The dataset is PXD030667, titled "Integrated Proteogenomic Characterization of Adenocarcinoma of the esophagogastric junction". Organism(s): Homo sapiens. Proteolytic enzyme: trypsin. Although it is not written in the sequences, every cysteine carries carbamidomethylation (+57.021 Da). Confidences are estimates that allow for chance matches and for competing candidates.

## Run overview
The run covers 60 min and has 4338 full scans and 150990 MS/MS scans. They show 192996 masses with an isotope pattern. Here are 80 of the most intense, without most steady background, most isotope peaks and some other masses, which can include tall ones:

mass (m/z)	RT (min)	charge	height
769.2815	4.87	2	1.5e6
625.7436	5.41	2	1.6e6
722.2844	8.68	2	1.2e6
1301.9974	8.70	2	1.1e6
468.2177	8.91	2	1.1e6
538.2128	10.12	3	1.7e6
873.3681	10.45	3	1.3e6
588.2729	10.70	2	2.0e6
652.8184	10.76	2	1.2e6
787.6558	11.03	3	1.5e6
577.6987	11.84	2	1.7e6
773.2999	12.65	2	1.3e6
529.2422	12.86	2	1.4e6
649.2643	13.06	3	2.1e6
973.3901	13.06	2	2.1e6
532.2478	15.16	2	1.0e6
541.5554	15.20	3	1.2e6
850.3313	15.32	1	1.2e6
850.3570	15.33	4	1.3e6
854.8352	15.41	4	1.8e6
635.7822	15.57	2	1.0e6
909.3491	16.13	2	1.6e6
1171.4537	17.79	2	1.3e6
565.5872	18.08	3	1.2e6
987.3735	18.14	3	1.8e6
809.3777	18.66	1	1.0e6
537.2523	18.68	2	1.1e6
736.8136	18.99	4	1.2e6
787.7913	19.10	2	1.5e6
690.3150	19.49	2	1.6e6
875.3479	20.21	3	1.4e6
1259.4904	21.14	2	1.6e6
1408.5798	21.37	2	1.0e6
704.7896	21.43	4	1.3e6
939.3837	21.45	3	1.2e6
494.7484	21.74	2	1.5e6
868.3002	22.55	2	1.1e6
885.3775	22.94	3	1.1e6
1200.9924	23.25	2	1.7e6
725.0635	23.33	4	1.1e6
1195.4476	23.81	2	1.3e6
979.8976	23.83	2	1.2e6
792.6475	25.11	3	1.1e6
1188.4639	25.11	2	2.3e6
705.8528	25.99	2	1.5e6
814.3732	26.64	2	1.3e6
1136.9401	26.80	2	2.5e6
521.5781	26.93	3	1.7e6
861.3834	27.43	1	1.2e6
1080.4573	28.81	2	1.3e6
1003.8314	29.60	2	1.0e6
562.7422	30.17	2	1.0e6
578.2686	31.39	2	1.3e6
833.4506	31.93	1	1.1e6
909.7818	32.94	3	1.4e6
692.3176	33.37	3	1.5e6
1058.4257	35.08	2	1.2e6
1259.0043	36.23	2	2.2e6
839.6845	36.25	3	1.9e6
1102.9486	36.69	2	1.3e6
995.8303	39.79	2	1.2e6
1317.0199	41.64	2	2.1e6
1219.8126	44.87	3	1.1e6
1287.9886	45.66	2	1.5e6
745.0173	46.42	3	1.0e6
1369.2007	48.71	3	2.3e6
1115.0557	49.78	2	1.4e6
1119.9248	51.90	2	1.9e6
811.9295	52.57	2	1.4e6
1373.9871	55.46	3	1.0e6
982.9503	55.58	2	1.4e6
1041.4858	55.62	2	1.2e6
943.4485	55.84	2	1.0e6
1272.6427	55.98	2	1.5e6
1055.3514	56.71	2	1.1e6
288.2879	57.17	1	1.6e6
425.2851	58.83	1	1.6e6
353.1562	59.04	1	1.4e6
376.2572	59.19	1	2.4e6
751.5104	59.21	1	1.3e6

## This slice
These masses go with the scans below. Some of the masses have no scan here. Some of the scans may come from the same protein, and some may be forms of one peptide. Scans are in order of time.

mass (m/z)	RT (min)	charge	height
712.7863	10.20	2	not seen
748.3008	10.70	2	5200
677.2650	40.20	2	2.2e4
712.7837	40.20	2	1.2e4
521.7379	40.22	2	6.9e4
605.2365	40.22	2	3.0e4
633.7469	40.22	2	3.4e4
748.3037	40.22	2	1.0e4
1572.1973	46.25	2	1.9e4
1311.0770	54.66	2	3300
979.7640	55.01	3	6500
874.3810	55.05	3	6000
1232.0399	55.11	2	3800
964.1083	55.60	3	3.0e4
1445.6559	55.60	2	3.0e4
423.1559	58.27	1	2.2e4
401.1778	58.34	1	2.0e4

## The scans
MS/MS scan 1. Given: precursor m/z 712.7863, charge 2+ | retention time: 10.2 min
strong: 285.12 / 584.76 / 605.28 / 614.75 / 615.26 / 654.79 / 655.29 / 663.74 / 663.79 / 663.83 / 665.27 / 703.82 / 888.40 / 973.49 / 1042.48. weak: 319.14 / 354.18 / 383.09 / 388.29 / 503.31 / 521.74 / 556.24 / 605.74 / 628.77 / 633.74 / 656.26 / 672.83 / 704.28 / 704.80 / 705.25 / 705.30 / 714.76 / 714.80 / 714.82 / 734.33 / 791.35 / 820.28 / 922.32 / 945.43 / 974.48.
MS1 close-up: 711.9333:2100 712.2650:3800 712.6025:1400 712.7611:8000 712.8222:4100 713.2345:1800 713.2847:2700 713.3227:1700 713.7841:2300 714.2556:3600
Fragment annotation: 605.28 [y7], 734.33 [y8], 791.35 [y9], 888.40 [y10], 945.43 [y11], 1042.48 [y12], 521.74 [y12²⁺], 633.74 [y14²⁺], 383.09 [b4], 820.28 [b9], 556.24 [y13-H3PO4²⁺], 584.76 [y14-H3PO4²⁺], 285.12 [b4-H3PO4], 663.79 [parent-H3PO4²⁺], 704.28 [parent-NH3²⁺]
ID: ASGS[Phospho]PGPGEGSAGGEK (confidence 95%)
Protein: Transcription intermediary factor 1-beta (TRIM28, Q13263)

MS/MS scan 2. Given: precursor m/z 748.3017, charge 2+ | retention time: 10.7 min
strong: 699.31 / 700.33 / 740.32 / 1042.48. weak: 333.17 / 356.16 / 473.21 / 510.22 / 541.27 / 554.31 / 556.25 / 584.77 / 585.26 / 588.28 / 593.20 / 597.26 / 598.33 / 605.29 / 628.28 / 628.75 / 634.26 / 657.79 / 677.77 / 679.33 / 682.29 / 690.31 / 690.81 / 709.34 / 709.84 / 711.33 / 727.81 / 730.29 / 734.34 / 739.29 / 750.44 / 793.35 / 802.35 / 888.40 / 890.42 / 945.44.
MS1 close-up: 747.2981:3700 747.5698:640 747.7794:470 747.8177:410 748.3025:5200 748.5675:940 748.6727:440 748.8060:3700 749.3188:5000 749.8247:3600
Compared with scan 1, the neutral mass is about 71.03 Da heavier. Shared peaks include that scan's y7, y8, y10, y11 and y12.
Fragment annotation: 333.17 [y3], 605.29 [y7], 734.34 [y8], 888.40 [y10], 945.44 [y11], 473.21 [y11²⁺], 1042.48 [y12], 556.25 [y13-H3PO4²⁺], 584.77 [y14-H3PO4²⁺], 628.28 [y15-H3PO4²⁺], 356.16 [b5-H3PO4], 510.22 [b7-H3PO4], 793.35 [b10-H3PO4], 699.31 [parent-H3PO4²⁺], 739.29 [parent-H2O²⁺]
ID: AASGS[Phospho]PGPGEGSAGGEK (confidence 95%)
Protein: Transcription intermediary factor 1-beta (TRIM28, Q13263)

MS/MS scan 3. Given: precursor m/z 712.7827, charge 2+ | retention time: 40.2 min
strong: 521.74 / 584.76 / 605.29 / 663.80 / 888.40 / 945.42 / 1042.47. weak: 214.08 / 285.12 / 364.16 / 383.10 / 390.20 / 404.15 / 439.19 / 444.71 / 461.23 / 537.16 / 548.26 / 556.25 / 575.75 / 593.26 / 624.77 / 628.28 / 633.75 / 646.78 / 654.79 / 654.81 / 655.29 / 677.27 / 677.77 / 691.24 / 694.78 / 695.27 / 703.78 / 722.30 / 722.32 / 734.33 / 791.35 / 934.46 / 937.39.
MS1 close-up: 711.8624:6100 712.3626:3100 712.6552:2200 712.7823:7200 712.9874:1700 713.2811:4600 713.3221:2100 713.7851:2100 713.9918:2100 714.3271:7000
The same precursor as scan 1, but 30 min later. Recurring here: scan 1's y7, y8, y9, y10, y11, y12, y12²⁺ and y14²⁺.
Fragment annotation: 390.20 [y4], 461.23 [y5], 548.26 [y6], 605.29 [y7], 734.33 [y8], 791.35 [y9], 888.40 [y10], 444.71 [y10²⁺], 945.42 [y11], 1042.47 [y12], 521.74 [y12²⁺], 633.75 [y14²⁺], 677.27 [y15²⁺], 383.10 [b4], 537.16 [b6], 691.24 [b8], 556.25 [y13-H3PO4²⁺], 584.76 [y14-H3PO4²⁺], 628.28 [y15-H3PO4²⁺], 285.12 [b4-H3PO4], 439.19 [b6-H3PO4], 593.26 [b8-H3PO4], 722.30 [b9-H3PO4], 937.39 [b12-H3PO4], 663.80 [parent-H3PO4²⁺], 703.78 [parent-H2O²⁺]
ID: ASGS[Phospho]PGPGEGSAGGEK (confidence 99%)
Protein: Transcription intermediary factor 1-beta (TRIM28, Q13263)

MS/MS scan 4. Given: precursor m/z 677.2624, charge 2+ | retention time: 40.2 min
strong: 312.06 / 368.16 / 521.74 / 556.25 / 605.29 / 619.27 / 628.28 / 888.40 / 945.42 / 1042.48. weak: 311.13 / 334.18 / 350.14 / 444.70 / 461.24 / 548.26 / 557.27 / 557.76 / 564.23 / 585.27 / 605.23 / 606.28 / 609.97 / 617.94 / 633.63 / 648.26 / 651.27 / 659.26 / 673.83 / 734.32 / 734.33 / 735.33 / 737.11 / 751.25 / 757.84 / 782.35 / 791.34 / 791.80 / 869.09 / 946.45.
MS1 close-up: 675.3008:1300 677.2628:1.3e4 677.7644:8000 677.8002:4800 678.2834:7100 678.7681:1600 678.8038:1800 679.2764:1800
Compared with scan 3, this peptide measures about 71.04 Da lighter. The two peak together, so the shorter may have broken off the longer in the ion source. The peaks in common include scan 3's y6, y7, y8, y10, y10²⁺, y11, y12 and y12²⁺. Moved by the same mass: that scan's b4 to 312.06 (b3 here).
Fragment annotation: 461.24 [y5], 548.26 [y6], 605.29 [y7], 734.33 [y8], 888.40 [y10], 444.70 [y10²⁺], 945.42 [y11], 1042.48 [y12], 521.74 [y12²⁺], 312.06 [b3], 556.25 [y13-H3PO4²⁺], 311.13 [b4-H3PO4], 368.16 [b5-H3PO4], 651.27 [b8-H3PO4], 628.28 [parent-H3PO4²⁺]
ID: SGS[Phospho]PGPGEGSAGGEK (confidence 95%)
Protein: Transcription intermediary factor 1-beta (TRIM28, Q13263)

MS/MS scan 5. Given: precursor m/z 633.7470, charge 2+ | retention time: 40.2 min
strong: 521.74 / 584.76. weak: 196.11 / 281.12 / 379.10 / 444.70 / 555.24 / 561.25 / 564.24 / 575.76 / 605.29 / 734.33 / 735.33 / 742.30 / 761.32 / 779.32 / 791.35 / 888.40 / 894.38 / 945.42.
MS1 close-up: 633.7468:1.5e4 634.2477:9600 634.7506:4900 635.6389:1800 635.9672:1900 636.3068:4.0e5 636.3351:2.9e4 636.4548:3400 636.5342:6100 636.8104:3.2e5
Relative to scan 4, this peptide measures about 87.03 Da lighter. The two peak together, so the shorter may have broken off the longer in the ion source. Shared peaks include that scan's y7, y8, y10, y10²⁺, y11 and y12²⁺.
Fragment annotation: 605.29 [y7], 734.33 [y8], 791.35 [y9], 888.40 [y10], 444.70 [y10²⁺], 945.42 [y11], 521.74 [y12²⁺], 379.10 [b4], 281.12 [b4-H3PO4], 564.24 [b7-H3PO4], 779.32 [b10-H3PO4], 584.76 [parent-H3PO4²⁺]
ID: GS[Phospho]PGPGEGSAGGEK (confidence 99%)
Protein: Transcription intermediary factor 1-beta (TRIM28, Q13263)

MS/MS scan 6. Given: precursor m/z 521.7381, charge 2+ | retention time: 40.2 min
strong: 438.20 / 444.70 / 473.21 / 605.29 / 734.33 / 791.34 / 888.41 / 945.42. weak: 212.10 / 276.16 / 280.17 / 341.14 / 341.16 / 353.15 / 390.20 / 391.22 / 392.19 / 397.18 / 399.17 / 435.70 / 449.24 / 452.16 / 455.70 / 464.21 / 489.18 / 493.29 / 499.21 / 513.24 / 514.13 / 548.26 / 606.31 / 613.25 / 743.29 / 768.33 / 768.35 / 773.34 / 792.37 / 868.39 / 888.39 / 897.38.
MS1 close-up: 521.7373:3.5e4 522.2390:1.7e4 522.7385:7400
Relative to scan 5, the neutral mass is about 224.02 Da lighter. The two peak together, so the shorter may have broken off the longer in the ion source. The peaks in common include scan 5's y7, y8, y9, y10, y10²⁺ and y11.
Fragment annotation: 276.16 [y2], 390.20 [y4], 548.26 [y6], 605.29 [y7], 734.33 [y8], 791.34 [y9], 888.41 [y10], 444.70 [y10²⁺], 945.42 [y11], 473.21 [y11²⁺], 438.20 [b5], 773.34 [y9-H2O], 435.70 [y10-H2O²⁺], 464.21 [y11-H2O²⁺], 212.10 [internal GPG], 341.14 [internal GPGE]
ID: PGPGEGSAGGEK (confidence 99%)
Protein: Transcription intermediary factor 1-beta (TRIM28, Q13263)

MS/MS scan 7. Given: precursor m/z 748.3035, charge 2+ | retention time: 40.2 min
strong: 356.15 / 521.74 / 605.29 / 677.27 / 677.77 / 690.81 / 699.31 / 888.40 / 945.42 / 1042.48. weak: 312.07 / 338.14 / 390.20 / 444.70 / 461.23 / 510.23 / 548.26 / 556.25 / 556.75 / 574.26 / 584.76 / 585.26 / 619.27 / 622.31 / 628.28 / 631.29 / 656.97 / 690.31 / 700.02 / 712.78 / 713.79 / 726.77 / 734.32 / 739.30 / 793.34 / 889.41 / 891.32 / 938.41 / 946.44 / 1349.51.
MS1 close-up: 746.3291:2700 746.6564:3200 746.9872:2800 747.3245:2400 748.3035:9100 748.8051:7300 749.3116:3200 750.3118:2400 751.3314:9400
Same precursor as scan 2, but 30 min later. The peaks in common include that scan's y7, y8, y10, y11 and y12.
Fragment annotation: 390.20 [y4], 461.23 [y5], 548.26 [y6], 605.29 [y7], 734.32 [y8], 888.40 [y10], 444.70 [y10²⁺], 945.42 [y11], 1042.48 [y12], 521.74 [y12²⁺], 677.27 [y15²⁺], 712.78 [y16²⁺], 891.32 [b10], 1349.51 [b16], 556.25 [y13-H3PO4²⁺], 584.76 [y14-H3PO4²⁺], 628.28 [y15-H3PO4²⁺], 356.15 [b5-H3PO4], 510.23 [b7-H3PO4], 793.34 [b10-H3PO4], 699.31 [parent-H3PO4²⁺], 739.30 [parent-H2O²⁺], 585.26 [y14-H3PO4²⁺ M+1], 677.77 [y15²⁺ M+1]
ID: AASGS[Phospho]PGPGEGSAGGEK (confidence 98%)
Protein: Transcription intermediary factor 1-beta (TRIM28, Q13263)

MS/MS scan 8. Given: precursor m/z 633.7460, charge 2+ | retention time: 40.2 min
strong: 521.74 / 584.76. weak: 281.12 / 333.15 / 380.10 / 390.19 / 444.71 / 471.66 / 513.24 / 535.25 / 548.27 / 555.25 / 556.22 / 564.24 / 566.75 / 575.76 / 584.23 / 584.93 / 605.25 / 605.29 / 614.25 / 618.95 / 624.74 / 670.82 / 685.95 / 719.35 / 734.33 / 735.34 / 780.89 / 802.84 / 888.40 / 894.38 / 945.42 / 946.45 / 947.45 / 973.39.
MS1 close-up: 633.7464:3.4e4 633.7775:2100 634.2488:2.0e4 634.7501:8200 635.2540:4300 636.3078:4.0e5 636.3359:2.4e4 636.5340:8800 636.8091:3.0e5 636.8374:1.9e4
The same precursor as scan 5 and at about the same time. Shared peaks include scan 5's y7, y8, y10, y11 and y12²⁺.
Fragment annotation: 390.19 [y4], 548.27 [y6], 605.29 [y7], 734.33 [y8], 888.40 [y10], 945.42 [y11], 521.74 [y12²⁺], 605.25 [y13²⁺], 564.24 [b7-H3PO4], 584.76 [parent-H3PO4²⁺], 624.74 [parent-H2O²⁺]
ID: GS[Phospho]PGPGEGSAGGEK (confidence 99%)
Protein: Transcription intermediary factor 1-beta (TRIM28, Q13263)

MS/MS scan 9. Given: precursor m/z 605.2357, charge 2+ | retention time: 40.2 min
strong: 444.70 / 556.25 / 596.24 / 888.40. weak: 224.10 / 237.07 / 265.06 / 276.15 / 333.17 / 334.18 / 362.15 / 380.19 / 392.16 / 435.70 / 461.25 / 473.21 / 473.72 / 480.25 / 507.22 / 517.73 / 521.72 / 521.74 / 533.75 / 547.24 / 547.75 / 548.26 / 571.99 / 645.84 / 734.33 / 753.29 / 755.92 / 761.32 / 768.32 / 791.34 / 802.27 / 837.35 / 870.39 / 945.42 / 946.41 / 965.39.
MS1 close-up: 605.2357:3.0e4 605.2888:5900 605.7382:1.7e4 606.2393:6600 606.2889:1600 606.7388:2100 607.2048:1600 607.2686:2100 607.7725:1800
Against scan 8, this peptide measures about 57.02 Da lighter. The two peak together, so the shorter may have broken off the longer in the ion source. Recurring here: that scan's y6, y8, y10, y11 and y12²⁺. Moved by the same mass: scan 8's y4 to 333.17 (y3 here).
Fragment annotation: 276.15 [y2], 333.17 [y3], 548.26 [y6], 734.33 [y8], 791.34 [y9], 888.40 [y10], 444.70 [y10²⁺], 945.42 [y11], 473.21 [y11²⁺], 521.74 [y12²⁺], 265.06 [b2], 870.39 [y10-H2O], 435.70 [y10-H2O²⁺], 224.10 [b3-H3PO4], 507.22 [b6-H3PO4], 802.27 [b9-H2O], 965.39 [b12-H3PO4], 237.07 [a2], 556.25 [parent-H3PO4²⁺], 596.24 [parent-H2O²⁺]
ID: S[Phospho]PGPGEGSAGGEK (confidence 99%)
Protein: Transcription intermediary factor 1-beta (TRIM28, Q13263)

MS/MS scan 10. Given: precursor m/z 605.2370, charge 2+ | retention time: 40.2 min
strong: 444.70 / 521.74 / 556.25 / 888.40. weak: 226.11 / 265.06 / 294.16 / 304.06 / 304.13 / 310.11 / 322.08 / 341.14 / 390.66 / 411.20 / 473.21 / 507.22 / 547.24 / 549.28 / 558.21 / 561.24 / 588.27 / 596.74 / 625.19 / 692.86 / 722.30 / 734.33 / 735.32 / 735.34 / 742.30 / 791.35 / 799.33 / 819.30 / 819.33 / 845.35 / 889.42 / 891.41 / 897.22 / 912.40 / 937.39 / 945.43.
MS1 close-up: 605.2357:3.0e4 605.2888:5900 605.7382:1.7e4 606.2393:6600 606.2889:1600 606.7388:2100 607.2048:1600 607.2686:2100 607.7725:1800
Same precursor as scan 9 and at about the same time. Shared peaks include scan 9's b2, y8, y9, y10, y10²⁺, y11, y11²⁺ and y12²⁺.
Fragment annotation: 734.33 [y8], 791.35 [y9], 888.40 [y10], 444.70 [y10²⁺], 945.43 [y11], 473.21 [y11²⁺], 521.74 [y12²⁺], 265.06 [b2], 322.08 [b3], 507.22 [b6-H3PO4], 722.30 [b9-H3PO4], 556.25 [parent-H3PO4²⁺], 341.14 [internal GPGE]
ID: S[Phospho]PGPGEGSAGGEK (confidence 99%)
Protein: Transcription intermediary factor 1-beta (TRIM28, Q13263)

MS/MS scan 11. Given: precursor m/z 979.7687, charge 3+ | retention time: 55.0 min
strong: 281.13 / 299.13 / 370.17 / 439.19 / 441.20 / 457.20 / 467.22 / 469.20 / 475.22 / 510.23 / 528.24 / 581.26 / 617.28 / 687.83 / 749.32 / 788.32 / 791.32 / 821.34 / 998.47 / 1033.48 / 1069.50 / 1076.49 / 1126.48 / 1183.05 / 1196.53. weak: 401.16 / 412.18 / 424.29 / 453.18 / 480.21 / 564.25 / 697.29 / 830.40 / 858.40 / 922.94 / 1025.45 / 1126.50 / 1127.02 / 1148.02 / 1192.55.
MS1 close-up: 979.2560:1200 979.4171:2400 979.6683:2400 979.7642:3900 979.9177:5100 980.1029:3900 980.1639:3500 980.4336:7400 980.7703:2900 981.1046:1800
Fragment annotation: 788.32 [y6], 998.47 [y19²⁺], 1196.53 [y23²⁺], 475.22 [b6], 617.28 [b8], 1076.49 [y21-H3PO4²⁺], 1183.05 [y24-H3PO4²⁺], 299.13 [b4-H2O], 370.17 [b5-H2O], 457.20 [b6-H2O], 528.24 [b7-H2O], 1069.50 [b14-H3PO4], 1126.50 [b15-H3PO4]
ID: ASASASAAASS[Phospho]PAGGGAEALELLEHCGVCR (confidence 70%); alternatively ASASASAAAS[Phospho]SPAGGGAEALELLEHCGVCR (confidence 20%)
Too few site-determining ions to place the modification firmly.
Protein: Transcription intermediary factor 1-beta (TRIM28, Q13263)

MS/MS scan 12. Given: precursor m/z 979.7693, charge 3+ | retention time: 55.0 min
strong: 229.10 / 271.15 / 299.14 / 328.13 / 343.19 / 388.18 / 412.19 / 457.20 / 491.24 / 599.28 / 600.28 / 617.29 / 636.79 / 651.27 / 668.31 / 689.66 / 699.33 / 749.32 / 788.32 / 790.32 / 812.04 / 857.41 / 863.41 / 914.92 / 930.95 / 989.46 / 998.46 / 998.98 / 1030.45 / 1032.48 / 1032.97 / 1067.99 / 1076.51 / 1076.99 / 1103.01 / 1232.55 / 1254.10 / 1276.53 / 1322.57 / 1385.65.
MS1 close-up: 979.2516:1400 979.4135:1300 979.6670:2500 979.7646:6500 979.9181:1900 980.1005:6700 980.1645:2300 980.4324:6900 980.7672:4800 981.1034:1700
Fragment annotation: 491.24 [y4], 651.27 [y5], 788.32 [y6], 1030.45 [y8], 636.79 [y10²⁺], 1385.65 [y11], 857.41 [y15²⁺], 998.46 [y19²⁺], 388.18 [b5], 617.29 [b8], 989.46 [y19-H2O²⁺], 1032.97 [y20-H3PO4²⁺], 1076.51 [y21-H3PO4²⁺], 299.14 [b4-H2O], 457.20 [b6-H2O], 599.28 [b8-H2O]
ID: ASASASAAASS[Phospho]PAGGGAEALELLEHCGVCR (confidence 85%)
Protein: Transcription intermediary factor 1-beta (TRIM28, Q13263)

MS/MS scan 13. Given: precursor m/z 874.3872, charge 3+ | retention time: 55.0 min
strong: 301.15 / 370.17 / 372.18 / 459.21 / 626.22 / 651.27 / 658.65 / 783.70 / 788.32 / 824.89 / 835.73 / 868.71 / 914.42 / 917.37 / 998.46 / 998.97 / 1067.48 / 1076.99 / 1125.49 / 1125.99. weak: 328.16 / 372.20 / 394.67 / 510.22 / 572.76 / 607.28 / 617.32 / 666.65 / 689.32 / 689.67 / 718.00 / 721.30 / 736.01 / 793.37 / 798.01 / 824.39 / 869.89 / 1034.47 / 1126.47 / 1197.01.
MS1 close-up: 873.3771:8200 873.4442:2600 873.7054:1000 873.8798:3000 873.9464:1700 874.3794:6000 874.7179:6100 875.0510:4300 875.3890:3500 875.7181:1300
Compared with scan 12, the neutral mass is about 316.15 Da lighter. Recurring here: scan 12's y5, y6 and y19²⁺. Moved by the same mass: that scan's b8 to 301.15 (b4 here).
Fragment annotation: 651.27 [y5], 788.32 [y6], 394.67 [y6²⁺], 917.37 [y7], 793.37 [y13²⁺], 914.42 [y17²⁺], 998.46 [y19²⁺], 1125.49 [y21²⁺], 798.01 [y23³⁺], 301.15 [b4], 372.18 [b5], 626.22 [b7], 1067.48 [b14-H3PO4], 868.71 [parent-NH3³⁺], 998.97 [y19²⁺ M+1], 1125.99 [y21²⁺ M+1]
ID: ASAAASS[Phospho]PAGGGAEALELLEHCGVCR (confidence 80%); alternatively ASAAAS[Phospho]SPAGGGAEALELLEHCGVCR (confidence 10%)
Too few site-determining ions to place the modification firmly.
Protein: Transcription intermediary factor 1-beta (TRIM28, Q13263)

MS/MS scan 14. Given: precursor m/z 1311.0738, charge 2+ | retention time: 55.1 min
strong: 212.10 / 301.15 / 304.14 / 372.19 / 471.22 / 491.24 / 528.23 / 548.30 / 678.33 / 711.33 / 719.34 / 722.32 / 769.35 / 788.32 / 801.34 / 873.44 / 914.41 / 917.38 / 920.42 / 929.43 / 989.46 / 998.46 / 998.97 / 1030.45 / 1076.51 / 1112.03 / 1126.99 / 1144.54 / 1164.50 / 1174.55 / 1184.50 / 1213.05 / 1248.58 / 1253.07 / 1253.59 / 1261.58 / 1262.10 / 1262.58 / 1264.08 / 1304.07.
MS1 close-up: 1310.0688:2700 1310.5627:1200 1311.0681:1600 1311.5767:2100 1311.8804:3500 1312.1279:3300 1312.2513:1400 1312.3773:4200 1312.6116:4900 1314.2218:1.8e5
Relative to scan 12, this peptide measures about 316.15 Da lighter. The peaks in common include scan 12's y4, y6, y8 and y19²⁺.
Fragment annotation: 491.24 [y4], 788.32 [y6], 917.38 [y7], 1030.45 [y8], 914.41 [y17²⁺], 998.46 [y19²⁺], 301.15 [b4], 372.19 [b5], 989.46 [y19-H2O²⁺], 1076.51 [y21-H3PO4²⁺], 1112.03 [y22-H3PO4²⁺], 528.23 [b7-H3PO4], 1262.10 [parent-H3PO4²⁺]
ID: ASAAASS[Phospho]PAGGGAEALELLEHCGVCR (confidence 70%); alternatively ASAAAS[Phospho]SPAGGGAEALELLEHCGVCR (confidence 15%)
Too few site-determining ions to place the modification firmly.
Protein: Transcription intermediary factor 1-beta (TRIM28, Q13263)

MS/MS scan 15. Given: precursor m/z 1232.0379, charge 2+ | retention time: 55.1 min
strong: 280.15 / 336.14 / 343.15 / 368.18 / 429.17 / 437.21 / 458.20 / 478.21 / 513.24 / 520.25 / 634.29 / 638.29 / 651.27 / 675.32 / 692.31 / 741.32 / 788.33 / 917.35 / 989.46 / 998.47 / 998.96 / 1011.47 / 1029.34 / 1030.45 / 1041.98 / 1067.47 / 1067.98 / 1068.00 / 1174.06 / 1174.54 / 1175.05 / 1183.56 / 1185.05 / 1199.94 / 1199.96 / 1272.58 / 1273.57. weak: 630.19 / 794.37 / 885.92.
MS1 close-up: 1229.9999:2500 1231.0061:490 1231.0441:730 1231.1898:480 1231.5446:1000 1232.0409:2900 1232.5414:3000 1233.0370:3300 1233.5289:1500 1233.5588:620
Relative to scan 12, the neutral mass is about 474.22 Da lighter. The peaks in common include scan 12's y5, y6, y8 and y19²⁺.
Fragment annotation: 651.27 [y5], 788.33 [y6], 917.35 [y7], 1030.45 [y8], 1272.58 [y10], 885.92 [y16²⁺], 998.47 [y19²⁺], 1041.98 [y20²⁺], 989.46 [y19-H2O²⁺]
ID: AAAS[Phospho]SPAGGGAEALELLEHCGVCR (confidence 60%); alternatively AAASS[Phospho]PAGGGAEALELLEHCGVCR (confidence 30%)
Too few site-determining ions to place the modification firmly.
Protein: Transcription intermediary factor 1-beta (TRIM28, Q13263)

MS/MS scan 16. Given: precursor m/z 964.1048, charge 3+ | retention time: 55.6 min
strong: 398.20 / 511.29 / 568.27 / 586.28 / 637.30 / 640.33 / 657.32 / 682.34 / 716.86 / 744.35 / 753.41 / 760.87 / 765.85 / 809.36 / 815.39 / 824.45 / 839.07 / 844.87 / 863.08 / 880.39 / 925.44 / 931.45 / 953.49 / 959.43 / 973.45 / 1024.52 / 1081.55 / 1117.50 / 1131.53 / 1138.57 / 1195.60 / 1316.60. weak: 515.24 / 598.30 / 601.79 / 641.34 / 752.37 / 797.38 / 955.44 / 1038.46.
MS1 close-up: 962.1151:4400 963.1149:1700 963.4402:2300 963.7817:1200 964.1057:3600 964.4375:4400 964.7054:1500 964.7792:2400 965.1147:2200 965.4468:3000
Fragment annotation: 398.20 [y3], 511.29 [y4], 640.33 [y5], 753.41 [y6], 824.45 [y7], 953.49 [y8], 1024.52 [y9], 1081.55 [y10], 1138.57 [y11], 1195.60 [y12], 598.30 [y12²⁺], 682.34 [y14²⁺], 765.85 [y15²⁺], 809.36 [y16²⁺], 844.87 [y17²⁺], 880.39 [y18²⁺], 959.43 [y20²⁺], 1038.46 [y22²⁺], 1117.50 [y24²⁺], 515.24 [b6], 586.28 [b7], 657.32 [b8], 744.35 [b9], 815.39 [b10], 973.45 [b12], 1131.53 [b14], 716.86 [y15-H3PO4²⁺], 568.27 [b7-H2O], 797.38 [b10-H2O], 955.44 [b12-H2O], 931.45 [parent-H3PO4³⁺]
ID: STAPSAAASASASAAASS[Phospho]PAGGGAEALELLEH (confidence 95%); alternatively STAPSAAASASASAAAS[Phospho]SPAGGGAEALELLEH (confidence 5%)
Too few site-determining ions to place the modification firmly.
Protein: Transcription intermediary factor 1-beta (TRIM28, Q13263)

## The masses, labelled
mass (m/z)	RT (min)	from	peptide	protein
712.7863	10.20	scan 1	ASGS[Phospho]PGPGEGSAGGEK	TRIM28
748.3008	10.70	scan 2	AASGS[Phospho]PGPGEGSAGGEK	TRIM28
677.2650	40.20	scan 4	SGS[Phospho]PGPGEGSAGGEK	TRIM28
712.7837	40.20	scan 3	ASGS[Phospho]PGPGEGSAGGEK	TRIM28
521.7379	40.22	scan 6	PGPGEGSAGGEK	TRIM28
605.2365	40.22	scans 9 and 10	S[Phospho]PGPGEGSAGGEK	TRIM28
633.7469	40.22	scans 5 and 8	GS[Phospho]PGPGEGSAGGEK	TRIM28
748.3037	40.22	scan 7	AASGS[Phospho]PGPGEGSAGGEK	TRIM28
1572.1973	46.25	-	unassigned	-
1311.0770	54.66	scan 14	ASAAASS[Phospho]PAGGGAEALELLEHCGVCR (site uncertain)	TRIM28
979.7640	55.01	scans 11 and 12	ASASASAAASS[Phospho]PAGGGAEALELLEHCGVCR	TRIM28
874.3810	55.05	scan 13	ASAAASS[Phospho]PAGGGAEALELLEHCGVCR (site uncertain)	TRIM28
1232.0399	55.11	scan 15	AAAS[Phospho]SPAGGGAEALELLEHCGVCR (site uncertain)	TRIM28
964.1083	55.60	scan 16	STAPSAAASASASAAASS[Phospho]PAGGGAEALELLEH (site uncertain)	TRIM28
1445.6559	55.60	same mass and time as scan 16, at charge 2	STAPSAAASASASAAASS[Phospho]PAGGGAEALELLEH (site uncertain)	TRIM28
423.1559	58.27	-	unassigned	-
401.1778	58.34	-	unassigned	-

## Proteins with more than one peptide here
- Scans 1, 2, 3, 4, 5, 6, 7, 8, 9, 10, 11, 12, 13, 14, 15 and 16: 10 peptides of Transcription intermediary factor 1-beta (TRIM28, Q13263). These scans cover residues 15-31 and 33-69 of its 835 residues.